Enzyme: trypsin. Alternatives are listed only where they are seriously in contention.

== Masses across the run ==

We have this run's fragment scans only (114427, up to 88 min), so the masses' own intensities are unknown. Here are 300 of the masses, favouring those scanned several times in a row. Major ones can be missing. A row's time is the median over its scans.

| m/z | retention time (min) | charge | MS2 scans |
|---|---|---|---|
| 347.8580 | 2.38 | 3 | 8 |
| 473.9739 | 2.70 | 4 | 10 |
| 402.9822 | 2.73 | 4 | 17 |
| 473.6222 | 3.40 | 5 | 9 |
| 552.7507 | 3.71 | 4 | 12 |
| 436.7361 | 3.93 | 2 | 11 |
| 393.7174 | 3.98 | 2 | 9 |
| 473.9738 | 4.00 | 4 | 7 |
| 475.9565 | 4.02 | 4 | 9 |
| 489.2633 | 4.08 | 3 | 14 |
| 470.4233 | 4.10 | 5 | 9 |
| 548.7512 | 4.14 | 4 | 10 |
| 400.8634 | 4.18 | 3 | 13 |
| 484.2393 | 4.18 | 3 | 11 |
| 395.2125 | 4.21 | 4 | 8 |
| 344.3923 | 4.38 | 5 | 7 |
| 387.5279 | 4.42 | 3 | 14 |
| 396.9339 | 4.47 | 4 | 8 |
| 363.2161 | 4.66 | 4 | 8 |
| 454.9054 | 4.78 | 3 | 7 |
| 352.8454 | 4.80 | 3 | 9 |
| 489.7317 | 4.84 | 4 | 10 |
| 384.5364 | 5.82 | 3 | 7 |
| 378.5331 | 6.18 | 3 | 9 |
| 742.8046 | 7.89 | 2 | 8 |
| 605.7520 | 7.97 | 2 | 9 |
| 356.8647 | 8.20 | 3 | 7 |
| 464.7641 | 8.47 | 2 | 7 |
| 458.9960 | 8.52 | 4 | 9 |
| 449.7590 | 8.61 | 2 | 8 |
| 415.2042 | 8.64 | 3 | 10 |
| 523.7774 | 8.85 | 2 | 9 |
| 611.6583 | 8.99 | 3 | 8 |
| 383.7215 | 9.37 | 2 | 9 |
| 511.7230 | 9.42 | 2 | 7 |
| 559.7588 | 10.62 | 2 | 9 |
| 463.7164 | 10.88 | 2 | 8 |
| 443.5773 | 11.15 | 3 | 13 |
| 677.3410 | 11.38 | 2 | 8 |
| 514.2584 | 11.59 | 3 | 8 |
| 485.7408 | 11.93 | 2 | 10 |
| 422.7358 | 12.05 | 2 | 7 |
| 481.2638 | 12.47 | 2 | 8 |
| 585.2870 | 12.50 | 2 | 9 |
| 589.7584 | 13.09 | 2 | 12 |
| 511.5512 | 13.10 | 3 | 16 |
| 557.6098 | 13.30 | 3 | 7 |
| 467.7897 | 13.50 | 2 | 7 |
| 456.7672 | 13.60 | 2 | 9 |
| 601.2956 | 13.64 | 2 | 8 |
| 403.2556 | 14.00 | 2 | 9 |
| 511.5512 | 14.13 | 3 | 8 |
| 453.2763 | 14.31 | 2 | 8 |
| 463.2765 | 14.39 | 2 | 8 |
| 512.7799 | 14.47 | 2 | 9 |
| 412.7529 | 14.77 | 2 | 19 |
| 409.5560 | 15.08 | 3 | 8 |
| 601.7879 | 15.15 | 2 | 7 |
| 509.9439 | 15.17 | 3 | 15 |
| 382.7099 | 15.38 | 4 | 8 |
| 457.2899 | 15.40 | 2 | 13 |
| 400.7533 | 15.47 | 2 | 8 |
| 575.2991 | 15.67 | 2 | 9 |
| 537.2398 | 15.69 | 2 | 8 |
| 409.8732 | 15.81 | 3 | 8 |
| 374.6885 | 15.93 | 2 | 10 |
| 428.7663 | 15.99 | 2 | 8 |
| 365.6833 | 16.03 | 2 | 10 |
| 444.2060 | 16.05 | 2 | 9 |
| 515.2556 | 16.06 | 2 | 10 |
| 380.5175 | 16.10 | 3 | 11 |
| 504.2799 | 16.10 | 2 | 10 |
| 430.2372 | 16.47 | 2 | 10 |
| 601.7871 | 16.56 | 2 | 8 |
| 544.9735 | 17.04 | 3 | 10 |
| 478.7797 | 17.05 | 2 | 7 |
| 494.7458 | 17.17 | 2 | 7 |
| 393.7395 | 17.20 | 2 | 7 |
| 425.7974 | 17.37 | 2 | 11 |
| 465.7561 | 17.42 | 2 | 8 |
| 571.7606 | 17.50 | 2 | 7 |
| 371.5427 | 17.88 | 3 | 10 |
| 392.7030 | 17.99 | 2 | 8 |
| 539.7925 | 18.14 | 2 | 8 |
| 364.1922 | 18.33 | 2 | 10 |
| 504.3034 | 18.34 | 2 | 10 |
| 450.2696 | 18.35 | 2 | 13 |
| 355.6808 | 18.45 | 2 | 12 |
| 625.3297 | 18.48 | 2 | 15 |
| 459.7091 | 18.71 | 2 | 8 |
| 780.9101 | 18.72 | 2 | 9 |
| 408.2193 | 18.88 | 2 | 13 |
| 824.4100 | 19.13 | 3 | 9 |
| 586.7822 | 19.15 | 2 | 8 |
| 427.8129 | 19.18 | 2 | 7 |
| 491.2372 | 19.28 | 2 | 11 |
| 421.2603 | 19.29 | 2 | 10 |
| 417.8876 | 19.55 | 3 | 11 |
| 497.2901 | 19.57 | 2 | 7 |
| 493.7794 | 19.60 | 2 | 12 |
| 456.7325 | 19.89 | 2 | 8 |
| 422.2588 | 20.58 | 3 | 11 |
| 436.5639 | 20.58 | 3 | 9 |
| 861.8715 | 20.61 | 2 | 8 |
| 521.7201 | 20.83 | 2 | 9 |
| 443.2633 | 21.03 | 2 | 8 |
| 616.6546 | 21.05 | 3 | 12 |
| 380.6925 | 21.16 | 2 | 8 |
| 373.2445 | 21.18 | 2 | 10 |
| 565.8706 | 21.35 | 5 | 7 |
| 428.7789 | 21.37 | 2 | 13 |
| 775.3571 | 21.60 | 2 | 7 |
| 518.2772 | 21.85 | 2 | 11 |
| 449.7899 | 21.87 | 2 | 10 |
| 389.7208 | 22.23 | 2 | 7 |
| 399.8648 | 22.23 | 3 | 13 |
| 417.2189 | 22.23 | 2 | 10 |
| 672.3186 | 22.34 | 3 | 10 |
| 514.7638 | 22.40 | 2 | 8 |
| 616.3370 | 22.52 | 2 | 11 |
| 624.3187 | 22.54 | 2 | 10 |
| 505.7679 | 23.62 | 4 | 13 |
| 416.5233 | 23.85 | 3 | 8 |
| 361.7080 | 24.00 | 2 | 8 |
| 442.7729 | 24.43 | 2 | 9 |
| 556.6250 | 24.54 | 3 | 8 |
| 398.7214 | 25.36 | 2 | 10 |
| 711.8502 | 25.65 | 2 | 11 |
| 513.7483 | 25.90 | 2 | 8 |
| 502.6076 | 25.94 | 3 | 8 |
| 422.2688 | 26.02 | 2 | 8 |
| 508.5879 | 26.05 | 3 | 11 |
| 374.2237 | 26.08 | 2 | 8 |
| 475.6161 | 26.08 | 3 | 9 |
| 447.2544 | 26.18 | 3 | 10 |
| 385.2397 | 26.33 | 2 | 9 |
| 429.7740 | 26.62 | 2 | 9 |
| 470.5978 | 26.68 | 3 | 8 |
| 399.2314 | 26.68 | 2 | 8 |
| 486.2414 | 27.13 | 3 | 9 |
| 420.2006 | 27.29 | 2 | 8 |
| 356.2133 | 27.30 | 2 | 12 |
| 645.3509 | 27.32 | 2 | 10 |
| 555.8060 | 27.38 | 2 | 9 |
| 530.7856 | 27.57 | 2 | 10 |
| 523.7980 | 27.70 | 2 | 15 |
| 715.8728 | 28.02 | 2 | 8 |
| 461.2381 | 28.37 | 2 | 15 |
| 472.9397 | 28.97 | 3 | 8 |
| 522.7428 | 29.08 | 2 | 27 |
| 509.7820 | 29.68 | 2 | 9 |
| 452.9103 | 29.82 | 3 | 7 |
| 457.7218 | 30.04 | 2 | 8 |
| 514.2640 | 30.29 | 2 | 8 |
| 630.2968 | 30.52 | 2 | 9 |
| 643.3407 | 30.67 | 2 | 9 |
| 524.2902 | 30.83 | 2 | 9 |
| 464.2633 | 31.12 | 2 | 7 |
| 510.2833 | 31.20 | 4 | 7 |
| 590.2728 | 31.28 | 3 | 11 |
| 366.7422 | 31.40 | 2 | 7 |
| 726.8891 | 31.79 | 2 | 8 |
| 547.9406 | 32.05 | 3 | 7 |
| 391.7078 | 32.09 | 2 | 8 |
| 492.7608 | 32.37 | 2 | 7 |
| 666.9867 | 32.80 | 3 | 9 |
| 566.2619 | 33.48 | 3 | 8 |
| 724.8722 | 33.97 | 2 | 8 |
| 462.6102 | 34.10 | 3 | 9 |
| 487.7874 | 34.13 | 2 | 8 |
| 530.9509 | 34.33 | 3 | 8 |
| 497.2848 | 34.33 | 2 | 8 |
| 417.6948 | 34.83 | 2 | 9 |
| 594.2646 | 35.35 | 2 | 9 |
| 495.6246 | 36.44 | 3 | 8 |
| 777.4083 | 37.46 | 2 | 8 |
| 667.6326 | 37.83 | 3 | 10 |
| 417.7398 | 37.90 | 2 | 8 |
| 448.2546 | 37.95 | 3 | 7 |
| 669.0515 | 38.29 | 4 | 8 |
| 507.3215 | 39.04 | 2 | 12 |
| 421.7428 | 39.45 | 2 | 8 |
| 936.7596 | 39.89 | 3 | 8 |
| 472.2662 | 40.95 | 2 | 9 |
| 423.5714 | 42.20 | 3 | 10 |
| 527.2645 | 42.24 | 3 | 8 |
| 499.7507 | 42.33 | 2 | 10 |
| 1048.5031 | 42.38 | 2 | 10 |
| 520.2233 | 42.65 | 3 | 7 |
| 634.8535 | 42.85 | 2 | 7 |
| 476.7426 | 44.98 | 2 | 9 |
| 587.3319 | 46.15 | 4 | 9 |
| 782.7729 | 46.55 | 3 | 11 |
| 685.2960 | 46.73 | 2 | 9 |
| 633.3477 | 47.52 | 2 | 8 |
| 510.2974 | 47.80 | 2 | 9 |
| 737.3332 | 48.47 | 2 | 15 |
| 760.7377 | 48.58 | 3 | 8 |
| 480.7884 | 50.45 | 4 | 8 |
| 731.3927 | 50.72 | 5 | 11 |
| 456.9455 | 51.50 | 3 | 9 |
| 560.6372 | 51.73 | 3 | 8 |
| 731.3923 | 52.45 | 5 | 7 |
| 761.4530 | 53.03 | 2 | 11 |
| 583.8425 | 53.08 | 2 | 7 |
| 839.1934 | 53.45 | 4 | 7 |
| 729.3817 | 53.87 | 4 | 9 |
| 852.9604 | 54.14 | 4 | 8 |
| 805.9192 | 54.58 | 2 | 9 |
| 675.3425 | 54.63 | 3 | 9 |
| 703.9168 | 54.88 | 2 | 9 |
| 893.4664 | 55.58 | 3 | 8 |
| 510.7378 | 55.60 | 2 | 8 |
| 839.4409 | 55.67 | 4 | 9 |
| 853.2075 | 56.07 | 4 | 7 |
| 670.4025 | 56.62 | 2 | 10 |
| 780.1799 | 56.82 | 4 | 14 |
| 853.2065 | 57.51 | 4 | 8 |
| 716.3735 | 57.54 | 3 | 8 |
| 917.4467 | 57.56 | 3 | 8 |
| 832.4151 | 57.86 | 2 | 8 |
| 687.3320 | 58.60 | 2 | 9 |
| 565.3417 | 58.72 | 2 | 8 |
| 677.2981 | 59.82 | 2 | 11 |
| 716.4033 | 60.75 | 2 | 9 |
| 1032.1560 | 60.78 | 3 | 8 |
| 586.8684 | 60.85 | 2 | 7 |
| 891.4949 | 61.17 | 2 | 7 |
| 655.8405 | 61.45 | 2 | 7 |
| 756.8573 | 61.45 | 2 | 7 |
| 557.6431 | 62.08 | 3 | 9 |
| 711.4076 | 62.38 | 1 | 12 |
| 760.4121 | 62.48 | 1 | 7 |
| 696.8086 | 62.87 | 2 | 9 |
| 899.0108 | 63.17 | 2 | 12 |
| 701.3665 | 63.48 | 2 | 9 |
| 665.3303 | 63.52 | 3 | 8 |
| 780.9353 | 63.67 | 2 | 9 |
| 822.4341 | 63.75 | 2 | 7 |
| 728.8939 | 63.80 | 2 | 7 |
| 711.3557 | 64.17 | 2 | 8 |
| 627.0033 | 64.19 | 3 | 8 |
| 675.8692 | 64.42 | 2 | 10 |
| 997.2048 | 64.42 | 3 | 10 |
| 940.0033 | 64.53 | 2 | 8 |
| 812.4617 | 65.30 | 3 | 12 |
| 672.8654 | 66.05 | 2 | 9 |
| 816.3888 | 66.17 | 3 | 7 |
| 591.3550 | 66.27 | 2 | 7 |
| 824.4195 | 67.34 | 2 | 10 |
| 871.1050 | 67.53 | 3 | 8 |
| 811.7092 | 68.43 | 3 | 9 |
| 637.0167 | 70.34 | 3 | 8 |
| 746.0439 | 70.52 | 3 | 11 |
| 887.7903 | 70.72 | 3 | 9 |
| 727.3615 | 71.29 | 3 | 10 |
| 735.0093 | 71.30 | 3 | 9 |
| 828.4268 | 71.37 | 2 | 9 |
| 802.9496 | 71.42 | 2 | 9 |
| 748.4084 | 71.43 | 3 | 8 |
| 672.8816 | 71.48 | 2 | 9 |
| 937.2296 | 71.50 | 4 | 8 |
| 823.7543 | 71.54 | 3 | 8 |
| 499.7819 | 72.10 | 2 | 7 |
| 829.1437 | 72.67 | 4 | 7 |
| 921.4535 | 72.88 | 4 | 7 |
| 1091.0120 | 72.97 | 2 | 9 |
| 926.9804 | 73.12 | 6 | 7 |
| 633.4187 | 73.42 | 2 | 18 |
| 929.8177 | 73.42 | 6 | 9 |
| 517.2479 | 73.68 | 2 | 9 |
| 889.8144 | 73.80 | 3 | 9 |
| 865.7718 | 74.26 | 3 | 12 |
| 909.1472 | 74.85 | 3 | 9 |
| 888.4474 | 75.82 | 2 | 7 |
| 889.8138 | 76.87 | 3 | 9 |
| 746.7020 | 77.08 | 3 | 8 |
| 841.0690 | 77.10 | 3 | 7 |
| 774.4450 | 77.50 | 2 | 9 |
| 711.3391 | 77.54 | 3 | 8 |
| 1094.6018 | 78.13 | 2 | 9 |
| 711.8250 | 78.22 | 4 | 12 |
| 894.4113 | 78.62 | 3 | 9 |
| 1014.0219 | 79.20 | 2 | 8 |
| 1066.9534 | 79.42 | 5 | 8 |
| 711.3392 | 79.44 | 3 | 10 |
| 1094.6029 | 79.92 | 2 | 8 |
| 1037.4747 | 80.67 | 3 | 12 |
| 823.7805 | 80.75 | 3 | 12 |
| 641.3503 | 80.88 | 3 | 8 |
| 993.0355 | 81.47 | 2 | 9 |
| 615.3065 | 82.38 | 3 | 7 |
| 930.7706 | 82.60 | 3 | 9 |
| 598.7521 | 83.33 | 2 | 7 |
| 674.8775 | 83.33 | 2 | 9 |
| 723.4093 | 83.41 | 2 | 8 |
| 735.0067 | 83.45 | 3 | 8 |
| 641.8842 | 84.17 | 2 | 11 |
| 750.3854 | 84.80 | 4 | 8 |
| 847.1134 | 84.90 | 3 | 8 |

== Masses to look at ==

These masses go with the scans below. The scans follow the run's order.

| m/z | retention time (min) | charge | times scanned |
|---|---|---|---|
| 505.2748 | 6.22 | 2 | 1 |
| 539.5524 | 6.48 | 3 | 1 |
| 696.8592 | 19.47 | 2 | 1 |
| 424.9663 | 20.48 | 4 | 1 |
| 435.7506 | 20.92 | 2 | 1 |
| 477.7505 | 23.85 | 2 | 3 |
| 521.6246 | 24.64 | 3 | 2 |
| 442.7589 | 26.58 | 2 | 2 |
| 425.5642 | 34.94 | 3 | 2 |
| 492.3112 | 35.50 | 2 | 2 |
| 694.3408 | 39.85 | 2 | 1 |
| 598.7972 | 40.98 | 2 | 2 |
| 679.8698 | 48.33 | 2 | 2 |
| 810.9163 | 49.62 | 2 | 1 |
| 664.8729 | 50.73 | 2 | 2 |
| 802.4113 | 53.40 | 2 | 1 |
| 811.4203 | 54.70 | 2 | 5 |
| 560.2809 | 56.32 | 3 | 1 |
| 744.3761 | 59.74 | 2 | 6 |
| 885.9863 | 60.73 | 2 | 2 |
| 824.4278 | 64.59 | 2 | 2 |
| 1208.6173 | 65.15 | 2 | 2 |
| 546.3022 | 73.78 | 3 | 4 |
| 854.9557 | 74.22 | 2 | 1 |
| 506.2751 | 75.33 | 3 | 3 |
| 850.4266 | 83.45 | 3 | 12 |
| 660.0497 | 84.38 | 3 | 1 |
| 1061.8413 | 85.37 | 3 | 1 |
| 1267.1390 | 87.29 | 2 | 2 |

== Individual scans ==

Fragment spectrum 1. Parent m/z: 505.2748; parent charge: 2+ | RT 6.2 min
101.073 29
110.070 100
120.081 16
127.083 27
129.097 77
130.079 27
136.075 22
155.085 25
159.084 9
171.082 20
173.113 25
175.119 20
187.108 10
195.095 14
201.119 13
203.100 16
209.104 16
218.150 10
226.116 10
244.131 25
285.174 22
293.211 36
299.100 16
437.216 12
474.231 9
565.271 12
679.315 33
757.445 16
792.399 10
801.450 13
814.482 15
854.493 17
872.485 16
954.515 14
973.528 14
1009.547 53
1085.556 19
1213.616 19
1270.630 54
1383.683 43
Peak labels:
218.150 y2+
801.450 y7+
872.485 y8+
209.104 b2+
437.216 b4+
565.271 b5+
679.315 b6+
792.399 b7+
1009.547 p+
110.070 imm H
Top candidate: HADIQNLAK
Estimated probability: 99%

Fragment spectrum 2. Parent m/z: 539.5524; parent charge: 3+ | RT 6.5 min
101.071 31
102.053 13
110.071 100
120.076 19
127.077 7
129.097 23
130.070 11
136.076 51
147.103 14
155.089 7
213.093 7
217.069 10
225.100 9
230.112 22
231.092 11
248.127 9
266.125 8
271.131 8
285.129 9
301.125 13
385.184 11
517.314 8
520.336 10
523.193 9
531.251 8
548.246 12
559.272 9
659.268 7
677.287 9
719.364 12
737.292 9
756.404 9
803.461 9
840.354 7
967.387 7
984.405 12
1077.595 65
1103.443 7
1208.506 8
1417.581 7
Peak labels:
248.127 y2+
385.184 y3+
548.246 y4+
677.287 y5+
840.354 y6+
984.405 y8+
1208.506 y10+
102.053 y1-H2O+
230.112 y2-H2O+
659.268 y5-H2O+
967.387 y8-NH3+
1103.443 y9-H2O+
225.100 int SH
266.125 int HQ
101.071 imm Q
110.071 imm H
136.076 imm Y
Top candidate: M(ox)NFSHGSYEYHQT
Estimated probability: 98%

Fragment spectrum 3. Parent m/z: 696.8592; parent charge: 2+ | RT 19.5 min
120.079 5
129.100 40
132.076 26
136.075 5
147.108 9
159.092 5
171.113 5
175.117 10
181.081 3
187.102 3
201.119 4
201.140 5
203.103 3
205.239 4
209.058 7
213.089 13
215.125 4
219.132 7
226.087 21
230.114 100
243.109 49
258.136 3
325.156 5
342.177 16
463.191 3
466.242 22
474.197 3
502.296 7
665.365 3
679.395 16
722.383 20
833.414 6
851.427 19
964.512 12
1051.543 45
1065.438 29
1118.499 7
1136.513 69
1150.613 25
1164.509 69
Peak labels:
502.296 y4+
665.365 y5+
722.383 y6+
851.427 y7+
964.512 y8+
1051.543 y9+
1150.613 y10+
243.109 b2+
342.177 b3+
833.414 y7-H2O+
463.191 int GYNQ
136.075 imm Y
Top candidate: NQVSLEGYNQIK
Estimated probability: 99%

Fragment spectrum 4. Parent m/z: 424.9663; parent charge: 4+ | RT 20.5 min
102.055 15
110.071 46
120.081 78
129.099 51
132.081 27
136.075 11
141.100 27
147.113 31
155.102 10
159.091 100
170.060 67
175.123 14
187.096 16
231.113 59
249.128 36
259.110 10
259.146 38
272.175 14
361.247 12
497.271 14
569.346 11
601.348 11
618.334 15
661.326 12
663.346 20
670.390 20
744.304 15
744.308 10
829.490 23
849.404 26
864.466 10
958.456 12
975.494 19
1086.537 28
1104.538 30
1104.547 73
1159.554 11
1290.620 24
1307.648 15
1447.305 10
Peak labels:
147.113 y1+
361.247 y3+
569.346 y5+
670.390 y6+
864.466 y8+
1307.648 y11+
975.494 y9-H2O+
1104.547 y10-NH3+
1290.620 y11-NH3+
259.110 b2-H2O+
102.055 a1+
249.128 a2+
110.071 imm H
120.081 imm F
159.091 imm W
Top candidate: EFLWQEGHTAHLTK
Estimated probability: 90%

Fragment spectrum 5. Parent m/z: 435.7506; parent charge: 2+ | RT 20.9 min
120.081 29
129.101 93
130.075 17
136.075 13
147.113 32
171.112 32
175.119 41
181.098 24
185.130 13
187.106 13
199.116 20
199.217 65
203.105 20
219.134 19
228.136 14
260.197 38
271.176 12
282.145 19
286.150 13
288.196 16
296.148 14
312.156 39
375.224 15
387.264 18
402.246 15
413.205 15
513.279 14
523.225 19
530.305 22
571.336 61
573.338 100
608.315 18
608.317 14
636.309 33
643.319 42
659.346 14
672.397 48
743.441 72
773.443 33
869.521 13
Peak labels:
147.113 y1+
260.197 y2+
375.224 y3+
571.336 y5+
672.397 y6+
773.443 y7+
129.101 y1-H2O+
181.098 b2-H2O+
282.145 b3-H2O+
171.112 a2+
312.156 int PVD
413.205 int TPVD
Top candidate: PTTPVDLK
Estimated probability: 99%

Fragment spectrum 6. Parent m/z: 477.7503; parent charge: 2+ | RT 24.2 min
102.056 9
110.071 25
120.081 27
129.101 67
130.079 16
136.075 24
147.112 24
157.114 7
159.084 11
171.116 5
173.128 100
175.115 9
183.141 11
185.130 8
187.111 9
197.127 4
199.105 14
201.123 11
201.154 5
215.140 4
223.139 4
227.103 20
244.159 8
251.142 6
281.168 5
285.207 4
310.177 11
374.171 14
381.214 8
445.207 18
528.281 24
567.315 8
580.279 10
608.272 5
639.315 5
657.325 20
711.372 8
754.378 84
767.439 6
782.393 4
Peak labels:
147.112 y1+
310.177 y2+
381.214 y3+
528.281 y4+
657.325 y5+
754.378 y6+
201.123 b2+
129.101 y1-H2O+
639.315 y5-H2O+
173.128 a2+
227.103 int PE
374.171 int PEF
445.207 int PEFA
608.272 int PEFAY
102.056 imm E
120.081 imm F
136.075 imm Y
Top candidate: SIPEFAYK
Estimated probability: 99%

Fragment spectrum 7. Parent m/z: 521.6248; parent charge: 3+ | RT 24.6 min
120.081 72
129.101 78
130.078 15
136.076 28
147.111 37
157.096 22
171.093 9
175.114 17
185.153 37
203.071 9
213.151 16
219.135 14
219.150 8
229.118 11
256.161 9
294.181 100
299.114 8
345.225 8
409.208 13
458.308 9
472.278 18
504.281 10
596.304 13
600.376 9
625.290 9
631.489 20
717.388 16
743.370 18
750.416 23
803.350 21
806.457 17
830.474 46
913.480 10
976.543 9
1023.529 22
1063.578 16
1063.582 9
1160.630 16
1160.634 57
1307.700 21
Peak labels:
147.111 y1+
472.278 y4+
600.376 y5+
976.543 y8+
1063.578 y9+
1160.630 y10+
1307.700 y11+
157.096 b2+
256.161 b3+
129.101 a2+
120.081 imm F
136.076 imm Y
Top candidate: VGVFPSNYVKPVEK
Estimated probability: 99%

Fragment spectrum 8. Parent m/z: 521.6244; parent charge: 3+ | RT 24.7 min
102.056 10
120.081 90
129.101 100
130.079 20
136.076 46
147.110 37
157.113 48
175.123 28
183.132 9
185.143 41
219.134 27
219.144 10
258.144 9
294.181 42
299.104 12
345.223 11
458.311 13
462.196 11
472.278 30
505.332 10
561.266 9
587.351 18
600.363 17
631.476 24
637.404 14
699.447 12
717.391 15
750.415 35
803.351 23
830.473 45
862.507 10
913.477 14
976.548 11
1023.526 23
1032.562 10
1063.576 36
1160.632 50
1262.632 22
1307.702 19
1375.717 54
The same precursor as scan 7 and at about the same time. The peaks in common include that scan's y1+, y4+, y5+, y8+, y9+, y10+ and y11+.
Peak labels:
147.110 y1+
472.278 y4+
600.363 y5+
699.447 y6+
862.507 y7+
976.548 y8+
1063.576 y9+
1160.632 y10+
1307.702 y11+
258.144 y2-H2O+
129.101 a2+
462.196 int PSNY
561.266 int PSNYV
102.056 imm E
120.081 imm F
136.076 imm Y
Top candidate: VGVFPSNYVKPVEK
Estimated probability: 99%

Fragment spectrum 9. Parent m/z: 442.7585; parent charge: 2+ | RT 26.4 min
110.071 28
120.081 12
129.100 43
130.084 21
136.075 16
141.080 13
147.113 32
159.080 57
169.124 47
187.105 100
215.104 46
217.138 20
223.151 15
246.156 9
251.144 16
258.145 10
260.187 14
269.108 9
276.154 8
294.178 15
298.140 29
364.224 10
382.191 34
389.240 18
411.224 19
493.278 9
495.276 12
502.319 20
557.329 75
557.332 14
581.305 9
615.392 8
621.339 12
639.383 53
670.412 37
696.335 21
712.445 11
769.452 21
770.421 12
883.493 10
Peak labels:
147.113 y1+
389.240 y3+
557.329 y5+
670.412 y6+
215.104 b2+
130.084 y1-NH3+
187.105 a2+
298.140 int PAE
411.224 int LPAE
Top candidate: DVLPAELK
Estimated probability: 80%
Next best: DVLPALEK [15%]
The peaks leave doubt about the order of one residue pair.

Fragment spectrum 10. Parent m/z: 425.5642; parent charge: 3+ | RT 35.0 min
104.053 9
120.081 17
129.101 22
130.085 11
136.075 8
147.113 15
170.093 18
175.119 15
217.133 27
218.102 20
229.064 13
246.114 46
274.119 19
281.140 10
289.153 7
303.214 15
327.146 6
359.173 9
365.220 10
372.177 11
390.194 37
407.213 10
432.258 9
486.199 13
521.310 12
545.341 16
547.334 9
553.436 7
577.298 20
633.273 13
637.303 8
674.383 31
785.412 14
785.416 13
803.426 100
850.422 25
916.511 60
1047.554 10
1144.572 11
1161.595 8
Peak labels:
175.119 y1+
303.214 y2+
432.258 y3+
545.341 y4+
674.383 y5+
803.426 y6+
916.511 y7+
1047.554 y8+
1161.595 y9+
359.173 b3+
785.416 y6-H2O+
1144.572 y9-NH3+
372.177 int IEE
104.053 imm M
Top candidate: INMIEELEKR
Estimated probability: 99%

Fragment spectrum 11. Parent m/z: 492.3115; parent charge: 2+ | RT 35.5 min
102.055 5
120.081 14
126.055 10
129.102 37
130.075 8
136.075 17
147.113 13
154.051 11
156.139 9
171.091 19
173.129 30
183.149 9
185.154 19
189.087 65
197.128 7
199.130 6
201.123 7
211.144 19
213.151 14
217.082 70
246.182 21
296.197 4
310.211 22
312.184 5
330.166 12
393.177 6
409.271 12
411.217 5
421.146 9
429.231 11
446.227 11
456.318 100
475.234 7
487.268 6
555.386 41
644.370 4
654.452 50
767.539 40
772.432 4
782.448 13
Peak labels:
147.113 y1+
246.182 y2+
456.318 y4+
555.386 y5+
654.452 y6+
767.539 y7+
217.082 b2+
330.166 b3+
429.231 b4+
129.102 y1-H2O+
189.087 a2+
183.149 int PI-CO
197.128 int VP
211.144 int PI
296.197 int VVP
310.211 int VPI
102.055 imm E
Top candidate: SEIVVPIVK
Estimated probability: 99%

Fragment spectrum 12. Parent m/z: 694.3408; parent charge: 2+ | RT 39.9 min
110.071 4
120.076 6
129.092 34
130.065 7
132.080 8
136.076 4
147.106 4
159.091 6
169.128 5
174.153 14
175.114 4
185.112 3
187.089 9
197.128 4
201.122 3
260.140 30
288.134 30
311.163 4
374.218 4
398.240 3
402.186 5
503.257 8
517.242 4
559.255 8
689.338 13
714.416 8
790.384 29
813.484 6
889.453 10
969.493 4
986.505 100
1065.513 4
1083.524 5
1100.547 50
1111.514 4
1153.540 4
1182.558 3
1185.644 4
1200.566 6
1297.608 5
Peak labels:
374.218 y3+
503.257 y4+
689.338 y5+
790.384 y6+
889.453 y7+
986.505 y8+
1100.547 y9+
288.134 b2+
1083.524 y9-NH3+
260.140 a2+
197.128 int PV
201.122 int VT
159.091 imm W
Top candidate: TWNPVTWEQAR
Estimated probability: 99%

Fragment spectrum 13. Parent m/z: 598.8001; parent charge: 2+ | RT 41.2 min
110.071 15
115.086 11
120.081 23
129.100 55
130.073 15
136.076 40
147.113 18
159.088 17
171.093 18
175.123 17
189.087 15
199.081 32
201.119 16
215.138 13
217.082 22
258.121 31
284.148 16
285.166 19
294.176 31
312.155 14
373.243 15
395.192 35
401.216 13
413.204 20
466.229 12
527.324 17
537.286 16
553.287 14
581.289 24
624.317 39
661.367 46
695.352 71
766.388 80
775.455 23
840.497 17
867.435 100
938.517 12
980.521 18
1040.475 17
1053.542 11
Peak labels:
147.113 y1+
537.286 y4+
624.317 y5+
695.352 y6+
766.388 y7+
867.435 y8+
980.521 y9+
217.082 b2+
312.155 b3-H2O+
413.204 b4-H2O+
189.087 a2+
215.138 int IT
120.081 imm F
Top candidate: ESITAASGWFK
Estimated probability: 99%

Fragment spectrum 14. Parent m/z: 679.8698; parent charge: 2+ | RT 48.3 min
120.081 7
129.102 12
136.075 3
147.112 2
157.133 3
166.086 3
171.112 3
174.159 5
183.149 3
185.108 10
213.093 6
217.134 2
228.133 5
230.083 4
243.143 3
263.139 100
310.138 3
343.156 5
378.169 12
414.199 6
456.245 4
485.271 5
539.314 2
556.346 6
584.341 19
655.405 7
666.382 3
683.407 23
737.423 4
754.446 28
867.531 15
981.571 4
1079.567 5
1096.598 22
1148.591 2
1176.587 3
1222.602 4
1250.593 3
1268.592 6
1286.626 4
Peak labels:
166.086 y1+
263.139 y2+
378.169 y3+
243.143 b2+
485.271 b4+
584.341 b5+
683.407 b6+
754.446 b7+
867.531 b8+
981.571 b9+
1096.598 b10+
666.382 b6-NH3+
737.423 b7-NH3+
1079.567 b10-NH3+
556.346 a5+
171.112 int VA
228.133 int NI
414.199 int AIND
456.245 int NIEV
120.081 imm F
Top candidate: KNIEVVAINDPF
Estimated probability: 99%

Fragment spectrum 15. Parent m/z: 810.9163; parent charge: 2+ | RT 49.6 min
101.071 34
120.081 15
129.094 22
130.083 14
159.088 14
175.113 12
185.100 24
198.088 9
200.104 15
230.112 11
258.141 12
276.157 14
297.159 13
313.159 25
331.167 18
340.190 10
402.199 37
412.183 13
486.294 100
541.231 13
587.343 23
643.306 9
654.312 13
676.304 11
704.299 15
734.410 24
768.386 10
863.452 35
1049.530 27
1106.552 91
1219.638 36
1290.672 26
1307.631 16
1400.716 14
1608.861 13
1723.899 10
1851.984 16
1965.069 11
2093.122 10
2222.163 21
Peak labels:
276.157 y2+
486.294 y4+
587.343 y5+
734.410 y6+
863.452 y7+
1049.530 y8+
1106.552 y9+
1219.638 y10+
1290.672 y11+
402.199 b4+
1400.716 y12-H2O+
200.104 int QA
230.112 int TQ
340.190 int PIE
101.071 imm Q
120.081 imm F
Top candidate: TTQALGWEFTPIEK
Estimated probability: 99%

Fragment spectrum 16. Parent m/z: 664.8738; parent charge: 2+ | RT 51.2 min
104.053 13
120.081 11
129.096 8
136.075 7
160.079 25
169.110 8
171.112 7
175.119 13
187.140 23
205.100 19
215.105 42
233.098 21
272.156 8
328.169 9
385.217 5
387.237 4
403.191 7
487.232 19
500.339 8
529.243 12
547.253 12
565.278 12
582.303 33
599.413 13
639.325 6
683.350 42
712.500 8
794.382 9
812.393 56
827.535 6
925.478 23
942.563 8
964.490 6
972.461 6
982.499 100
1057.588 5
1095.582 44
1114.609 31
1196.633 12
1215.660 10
Peak labels:
175.119 y1+
599.413 y5+
712.500 y6+
827.535 y7+
942.563 y8+
1057.588 y9+
1114.609 y10+
1215.660 y11+
272.156 b3+
Top candidate: LTGDDDIVLLVR
Estimated probability: 90%

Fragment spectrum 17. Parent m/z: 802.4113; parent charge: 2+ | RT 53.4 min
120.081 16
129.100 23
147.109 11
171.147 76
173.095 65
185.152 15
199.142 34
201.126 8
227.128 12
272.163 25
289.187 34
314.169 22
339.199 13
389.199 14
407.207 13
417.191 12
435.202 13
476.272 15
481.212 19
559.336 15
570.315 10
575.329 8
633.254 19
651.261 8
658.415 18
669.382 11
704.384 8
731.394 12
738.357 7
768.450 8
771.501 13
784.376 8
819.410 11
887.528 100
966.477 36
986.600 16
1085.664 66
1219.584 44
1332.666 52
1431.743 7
Peak labels:
476.272 y4+
704.384 y6+
819.410 y7+
966.477 y8+
1219.584 y11+
1332.666 y12+
1431.743 y13+
173.095 b2+
272.163 b3+
120.081 imm F
Top candidate: TAVID(-h2o)GVFDEVSLEK
Estimated probability: 85%

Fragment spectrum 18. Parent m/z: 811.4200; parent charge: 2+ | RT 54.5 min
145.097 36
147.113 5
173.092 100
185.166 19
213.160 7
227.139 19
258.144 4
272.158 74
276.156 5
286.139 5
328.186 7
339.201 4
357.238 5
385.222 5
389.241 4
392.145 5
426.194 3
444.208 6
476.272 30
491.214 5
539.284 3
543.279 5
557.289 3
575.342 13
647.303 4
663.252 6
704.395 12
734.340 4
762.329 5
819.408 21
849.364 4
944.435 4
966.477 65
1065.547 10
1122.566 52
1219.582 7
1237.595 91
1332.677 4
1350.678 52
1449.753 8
Against scan 17, the neutral mass is about 18.02 Da heavier. Recurring here: scan 17's b2+, b3+, y4+, y7+ and y8+. Shifted by that mass: scan 17's y11+ to 1237.595, y12+ to 1350.678, y13+ to 1449.753.
Peak labels:
147.113 y1+
276.156 y2+
389.241 y3+
476.272 y4+
575.342 y5+
819.408 y7+
966.477 y8+
1065.547 y9+
1122.566 y10+
1237.595 y11+
1350.678 y12+
1449.753 y13+
173.092 b2+
272.158 b3+
557.289 b6+
258.144 y2-H2O+
1219.582 y11-H2O+
1332.677 y12-H2O+
539.284 b6-H2O+
145.097 a2+
185.166 int VI-CO
213.160 int VI
286.139 int IDG
328.186 int VID
392.145 int FDE
491.214 int VFDE
Top candidate: TAVIDGVFDEVSLEK
Estimated probability: 99%

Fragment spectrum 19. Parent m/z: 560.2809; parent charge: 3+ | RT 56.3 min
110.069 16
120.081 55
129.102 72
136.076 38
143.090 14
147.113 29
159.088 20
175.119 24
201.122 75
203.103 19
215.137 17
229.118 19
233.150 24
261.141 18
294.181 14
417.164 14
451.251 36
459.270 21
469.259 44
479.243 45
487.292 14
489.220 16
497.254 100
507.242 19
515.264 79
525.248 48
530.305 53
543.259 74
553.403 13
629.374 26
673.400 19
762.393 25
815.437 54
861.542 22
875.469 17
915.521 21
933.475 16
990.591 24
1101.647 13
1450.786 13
Peak labels:
175.119 y1+
459.270 y4+
530.305 y5+
629.374 y6+
815.437 y8+
136.076 imm Y
Top candidate: LADWDYVGEVANAVR selected as M+1
Estimated probability: 90%

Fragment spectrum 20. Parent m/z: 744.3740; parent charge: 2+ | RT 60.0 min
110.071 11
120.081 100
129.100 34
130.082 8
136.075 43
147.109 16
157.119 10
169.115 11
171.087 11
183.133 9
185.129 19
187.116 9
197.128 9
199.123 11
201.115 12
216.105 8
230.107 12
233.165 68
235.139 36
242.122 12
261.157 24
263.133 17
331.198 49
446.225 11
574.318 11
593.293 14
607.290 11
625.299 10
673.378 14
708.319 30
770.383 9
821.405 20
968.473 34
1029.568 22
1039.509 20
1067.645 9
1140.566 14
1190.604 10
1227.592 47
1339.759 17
Peak labels:
331.198 y3+
446.225 y4+
593.293 y5+
708.319 y6+
821.405 y7+
968.473 y8+
1039.509 y9+
1140.566 y10+
1227.592 y11+
261.157 b2+
233.165 a2+
120.081 imm F
Top candidate: FLSTAFIDFDPSK
Estimated probability: 99%

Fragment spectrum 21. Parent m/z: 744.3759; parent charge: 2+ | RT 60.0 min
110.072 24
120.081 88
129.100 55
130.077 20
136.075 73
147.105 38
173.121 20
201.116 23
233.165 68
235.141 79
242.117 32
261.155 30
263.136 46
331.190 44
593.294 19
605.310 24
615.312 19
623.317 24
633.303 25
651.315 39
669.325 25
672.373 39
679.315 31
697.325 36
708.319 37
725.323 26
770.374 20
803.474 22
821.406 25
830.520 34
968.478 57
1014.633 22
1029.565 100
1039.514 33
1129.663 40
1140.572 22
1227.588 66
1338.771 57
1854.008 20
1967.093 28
Same precursor as scan 20 and at about the same time. The peaks in common include scan 20's b2+, y5+, y6+, y7+, y8+, y9+, y10+ and y11+.
Peak labels:
593.294 y5+
708.319 y6+
821.406 y7+
968.478 y8+
1039.514 y9+
1140.572 y10+
1227.588 y11+
261.155 b2+
233.165 a2+
120.081 imm F
Top candidate: FLSTAFIDFDPSK
Estimated probability: 99%

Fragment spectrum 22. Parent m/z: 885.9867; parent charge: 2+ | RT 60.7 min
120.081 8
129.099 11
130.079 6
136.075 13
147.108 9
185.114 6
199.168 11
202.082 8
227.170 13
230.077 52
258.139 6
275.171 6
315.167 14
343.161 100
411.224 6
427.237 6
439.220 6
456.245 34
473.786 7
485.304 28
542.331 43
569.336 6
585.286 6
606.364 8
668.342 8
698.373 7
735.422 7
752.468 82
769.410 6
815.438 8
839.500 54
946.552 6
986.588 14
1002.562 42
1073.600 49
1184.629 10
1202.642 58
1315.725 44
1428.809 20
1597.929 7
Peak labels:
275.171 y2+
485.304 y4+
542.331 y5+
752.468 y7+
839.500 y8+
1002.562 y9+
1073.600 y10+
1202.642 y11+
1315.725 y12+
1428.809 y13+
230.077 b2+
343.161 b3+
456.245 b4+
698.373 b6+
769.410 b7+
1184.629 y11-H2O+
439.220 b4-NH3+
202.082 a2+
315.167 a3+
606.364 int PLGPLQ
136.075 imm Y
Top candidate: NDILLEAYSPLGPLQK
Estimated probability: 99%

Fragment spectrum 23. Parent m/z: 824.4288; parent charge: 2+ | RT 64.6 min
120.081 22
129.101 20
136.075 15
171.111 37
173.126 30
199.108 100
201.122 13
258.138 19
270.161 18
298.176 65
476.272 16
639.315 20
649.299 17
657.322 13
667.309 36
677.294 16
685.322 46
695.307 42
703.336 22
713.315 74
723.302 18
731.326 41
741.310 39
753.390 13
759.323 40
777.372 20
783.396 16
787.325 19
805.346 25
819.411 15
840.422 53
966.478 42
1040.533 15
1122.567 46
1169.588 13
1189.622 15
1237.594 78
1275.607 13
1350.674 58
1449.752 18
Compared with scan 18, this peptide measures about 26.02 Da heavier. Shared peaks include scan 18's y4+, y7+, y8+, y10+, y11+, y12+ and y13+. Moved by the same mass: that scan's b2+ to 199.108, b3+ to 298.176.
Peak labels:
476.272 y4+
819.411 y7+
966.478 y8+
1122.567 y10+
1237.594 y11+
1350.674 y12+
1449.752 y13+
199.108 b2+
298.176 b3+
129.101 y1-H2O+
171.111 a2+
201.122 int SL
120.081 imm F
Top candidate: (+26)-TAVIDGVFDEVSLEK
Estimated probability: 60%

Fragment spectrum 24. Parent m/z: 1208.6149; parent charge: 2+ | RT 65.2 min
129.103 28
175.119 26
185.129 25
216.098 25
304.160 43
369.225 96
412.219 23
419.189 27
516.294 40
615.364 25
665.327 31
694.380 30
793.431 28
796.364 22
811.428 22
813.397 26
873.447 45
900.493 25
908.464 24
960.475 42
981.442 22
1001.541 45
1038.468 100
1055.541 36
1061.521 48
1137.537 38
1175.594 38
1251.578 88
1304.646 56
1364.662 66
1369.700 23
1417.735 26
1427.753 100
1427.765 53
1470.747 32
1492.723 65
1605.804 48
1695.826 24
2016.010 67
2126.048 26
Peak labels:
175.119 y1+
304.160 y2+
419.189 y3+
665.327 y5+
796.364 y6+
981.442 y8+
1038.468 y9+
1137.537 y10+
1251.578 y11+
1364.662 y12+
1492.723 y13+
1605.804 y14+
960.475 y17++
185.129 b2+
811.428 b8+
908.464 y16-NH3++
793.431 b8-H2O+
216.098 int SQ
412.219 int PSNL
Top candidate: ALSQPSNLLQLNVGNAMFVDER
Estimated probability: 99%

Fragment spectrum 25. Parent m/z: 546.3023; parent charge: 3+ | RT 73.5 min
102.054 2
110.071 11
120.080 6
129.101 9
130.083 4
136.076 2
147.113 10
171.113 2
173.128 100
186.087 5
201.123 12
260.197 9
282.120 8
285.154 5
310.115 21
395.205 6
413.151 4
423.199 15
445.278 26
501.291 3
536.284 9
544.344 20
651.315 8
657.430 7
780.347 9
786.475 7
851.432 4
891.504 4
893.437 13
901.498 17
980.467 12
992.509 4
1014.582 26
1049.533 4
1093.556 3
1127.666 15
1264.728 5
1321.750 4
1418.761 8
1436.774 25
Peak labels:
147.113 y1+
260.197 y2+
445.278 y4+
544.344 y5+
657.430 y6+
786.475 y7+
901.498 y8+
1014.582 y9+
1127.666 y10+
1264.728 y11+
1321.750 y12+
1436.774 y13+
201.123 b2+
851.432 b8+
980.467 b9+
1093.556 b10+
129.101 y1-H2O+
1418.761 y13-H2O+
173.128 a2+
186.087 int GQ
285.154 int VGQ
310.115 int N(deam)GH
423.199 int LN(deam)GH
102.054 imm E
110.071 imm H
Top candidate: SLN(deam)GHLLDELVGQLK
Estimated probability: 98%

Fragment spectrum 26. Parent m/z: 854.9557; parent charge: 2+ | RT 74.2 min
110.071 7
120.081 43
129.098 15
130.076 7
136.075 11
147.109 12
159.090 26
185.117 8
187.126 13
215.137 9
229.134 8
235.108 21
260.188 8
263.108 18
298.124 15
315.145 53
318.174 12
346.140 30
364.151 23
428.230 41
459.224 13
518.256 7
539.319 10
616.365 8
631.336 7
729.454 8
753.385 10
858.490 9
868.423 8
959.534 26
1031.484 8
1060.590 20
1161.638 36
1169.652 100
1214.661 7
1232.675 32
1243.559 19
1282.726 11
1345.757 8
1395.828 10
Peak labels:
616.365 y5+
729.454 y6+
858.490 y7+
959.534 y8+
1060.590 y9+
1161.638 y10+
1232.675 y11+
1345.757 y12+
263.108 b2+
364.151 b3+
1214.661 y11-H2O+
346.140 b3-H2O+
459.224 b4-H2O+
235.108 a2+
215.137 int TL
120.081 imm F
Top candidate: DFTLATTTEINELLK
Estimated probability: 99%

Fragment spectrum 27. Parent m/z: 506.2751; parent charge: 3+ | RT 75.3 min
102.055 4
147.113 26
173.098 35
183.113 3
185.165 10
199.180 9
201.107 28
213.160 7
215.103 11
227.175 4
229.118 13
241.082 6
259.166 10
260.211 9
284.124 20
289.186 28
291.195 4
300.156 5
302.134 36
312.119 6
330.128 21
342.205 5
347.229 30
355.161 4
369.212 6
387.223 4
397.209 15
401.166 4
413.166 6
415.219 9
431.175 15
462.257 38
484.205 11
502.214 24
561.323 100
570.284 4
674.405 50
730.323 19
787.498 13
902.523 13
Peak labels:
147.113 y1+
347.229 y3+
462.257 y4+
561.323 y5+
674.405 y6+
787.498 y7+
902.523 y8+
302.134 b3+
431.175 b4+
502.214 b5+
730.323 b7+
284.124 b3-H2O+
413.166 b4-H2O+
484.205 b5-H2O+
185.165 int IV-CO
199.180 int LI-CO
213.160 int IV
215.103 int VD
227.175 int LI
229.118 int LD
300.156 int ALD
312.119 int AEE-H2O
330.128 int AEE
342.205 int LDL
401.166 int AEEA
415.219 int IVDS
102.055 imm E
Top candidate: TAEEALDLIVDSIK
Estimated probability: 99%

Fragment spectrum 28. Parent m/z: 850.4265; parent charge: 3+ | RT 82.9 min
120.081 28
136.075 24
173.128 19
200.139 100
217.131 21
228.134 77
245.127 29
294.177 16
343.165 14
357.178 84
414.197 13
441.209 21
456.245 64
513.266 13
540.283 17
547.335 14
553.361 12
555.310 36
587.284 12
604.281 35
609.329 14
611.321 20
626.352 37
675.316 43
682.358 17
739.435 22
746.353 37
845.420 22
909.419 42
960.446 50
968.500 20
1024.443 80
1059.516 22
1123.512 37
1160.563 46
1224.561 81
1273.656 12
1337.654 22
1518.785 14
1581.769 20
Peak labels:
294.177 y2+
604.281 y4+
675.316 y5+
746.353 y6+
909.419 y7+
1024.443 y8+
1123.512 y9+
1224.561 y10+
1337.654 y11+
1581.769 y13+
228.134 b2+
357.178 b3+
456.245 b4+
555.310 b5+
626.352 b6+
739.435 b7+
968.500 b9+
540.283 y4-CH4SO+
611.321 y5-CH4SO+
682.358 y6-CH4SO+
845.420 y7-CH4SO+
960.446 y8-CH4SO+
1059.516 y9-CH4SO+
1160.563 y10-CH4SO+
609.329 b6-NH3+
200.139 a2+
245.127 int PF
414.197 int AIND
120.081 imm F
136.075 imm Y
Top candidate: NIEVVAINDPFITVDYAAYM(ox)FK
Estimated probability: 99%

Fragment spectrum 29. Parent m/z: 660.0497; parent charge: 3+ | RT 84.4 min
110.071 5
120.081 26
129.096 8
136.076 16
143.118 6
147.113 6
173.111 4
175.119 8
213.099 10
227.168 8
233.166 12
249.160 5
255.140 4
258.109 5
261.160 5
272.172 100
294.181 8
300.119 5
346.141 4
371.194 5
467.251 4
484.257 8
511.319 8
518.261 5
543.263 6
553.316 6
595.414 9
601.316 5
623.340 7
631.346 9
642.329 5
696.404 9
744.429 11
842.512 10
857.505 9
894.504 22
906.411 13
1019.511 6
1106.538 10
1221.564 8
Peak labels:
175.119 y1+
272.172 y2+
696.404 y6+
894.504 y8+
261.160 b2+
518.261 b4+
631.346 b5+
744.429 b6+
233.166 a2+
258.109 int QE
371.194 int QEL
623.340 int PTLVPD
120.081 imm F
Top candidate: LFQELLLLNPTLVPDPR
Estimated probability: 99%

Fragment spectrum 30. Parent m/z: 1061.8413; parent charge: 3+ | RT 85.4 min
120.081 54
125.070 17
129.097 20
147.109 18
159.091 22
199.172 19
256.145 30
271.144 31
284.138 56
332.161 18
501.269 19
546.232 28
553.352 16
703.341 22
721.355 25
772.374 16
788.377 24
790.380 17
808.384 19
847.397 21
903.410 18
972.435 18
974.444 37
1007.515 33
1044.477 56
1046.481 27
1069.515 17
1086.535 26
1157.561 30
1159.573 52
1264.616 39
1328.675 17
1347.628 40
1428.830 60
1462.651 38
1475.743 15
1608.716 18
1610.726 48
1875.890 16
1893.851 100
Peak labels: none
Top candidate: unknown

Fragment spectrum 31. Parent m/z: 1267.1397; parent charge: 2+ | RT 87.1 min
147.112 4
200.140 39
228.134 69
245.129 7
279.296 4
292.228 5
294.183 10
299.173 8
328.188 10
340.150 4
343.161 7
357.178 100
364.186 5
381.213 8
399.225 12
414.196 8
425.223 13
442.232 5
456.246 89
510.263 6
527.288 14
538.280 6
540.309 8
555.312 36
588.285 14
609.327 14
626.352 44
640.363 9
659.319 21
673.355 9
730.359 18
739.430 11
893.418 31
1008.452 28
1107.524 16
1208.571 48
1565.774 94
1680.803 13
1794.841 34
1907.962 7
Relative to scan 28, the neutral mass is about 15.99 Da lighter. Recurring here: that scan's b2+, b3+, b4+, b5+, b6+, b7+ and y2+. Moved by the same mass: scan 28's y4+ to 588.285, y5+ to 659.319, y6+ to 730.359, y7+ to 893.418, y8+ to 1008.452.
Peak labels:
147.112 y1+
294.183 y2+
425.223 y3+
588.285 y4+
659.319 y5+
730.359 y6+
893.418 y7+
1008.452 y8+
1107.524 y9+
1208.571 y10+
1565.774 y13+
1680.803 y14+
1794.841 y15+
228.134 b2+
357.178 b3+
456.246 b4+
555.312 b5+
626.352 b6+
739.430 b7+
340.150 b3-NH3+
538.280 b5-NH3+
609.327 b6-NH3+
200.140 a2+
245.129 int PF
299.173 int AIN
328.188 int EVV
343.161 int IND
399.225 int EVVA
414.196 int AIND
673.355 int PFITVD
Top candidate: NIEVVAINDPFITVDYAAYMFK
Estimated probability: 99%

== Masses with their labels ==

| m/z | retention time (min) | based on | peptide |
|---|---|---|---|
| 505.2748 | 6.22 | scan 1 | HADIQNLAK |
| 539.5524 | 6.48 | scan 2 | M(ox)NFSHGSYEYHQT |
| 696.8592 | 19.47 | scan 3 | NQVSLEGYNQIK |
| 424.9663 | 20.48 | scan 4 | EFLWQEGHTAHLTK |
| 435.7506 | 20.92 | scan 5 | PTTPVDLK |
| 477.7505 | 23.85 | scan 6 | SIPEFAYK |
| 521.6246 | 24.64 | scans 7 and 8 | VGVFPSNYVKPVEK |
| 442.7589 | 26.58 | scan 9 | DVLPAELK (uncertain) |
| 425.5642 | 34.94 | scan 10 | INMIEELEKR |
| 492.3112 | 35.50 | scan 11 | SEIVVPIVK |
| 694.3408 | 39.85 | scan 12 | TWNPVTWEQAR |
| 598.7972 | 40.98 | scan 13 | ESITAASGWFK |
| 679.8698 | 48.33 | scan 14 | KNIEVVAINDPF |
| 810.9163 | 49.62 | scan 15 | TTQALGWEFTPIEK |
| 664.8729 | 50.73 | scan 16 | LTGDDDIVLLVR |
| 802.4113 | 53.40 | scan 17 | TAVID(-h2o)GVFDEVSLEK |
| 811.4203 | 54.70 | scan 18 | TAVIDGVFDEVSLEK |
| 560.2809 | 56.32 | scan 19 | LADWDYVGEVANAVR selected as M+1 |
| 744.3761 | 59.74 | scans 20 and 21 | FLSTAFIDFDPSK |
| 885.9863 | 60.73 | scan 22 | NDILLEAYSPLGPLQK |
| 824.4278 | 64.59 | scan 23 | (+26)-TAVIDGVFDEVSLEK (uncertain) |
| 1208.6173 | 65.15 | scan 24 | ALSQPSNLLQLNVGNAMFVDER |
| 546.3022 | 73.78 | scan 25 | SLN(deam)GHLLDELVGQLK |
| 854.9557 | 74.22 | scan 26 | DFTLATTTEINELLK |
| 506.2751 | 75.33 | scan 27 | TAEEALDLIVDSIK |
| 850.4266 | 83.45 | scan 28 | NIEVVAINDPFITVDYAAYM(ox)FK |
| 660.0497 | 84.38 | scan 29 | LFQELLLLNPTLVPDPR |
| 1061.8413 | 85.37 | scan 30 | unknown |
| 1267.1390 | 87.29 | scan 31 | NIEVVAINDPFITVDYAAYMFK |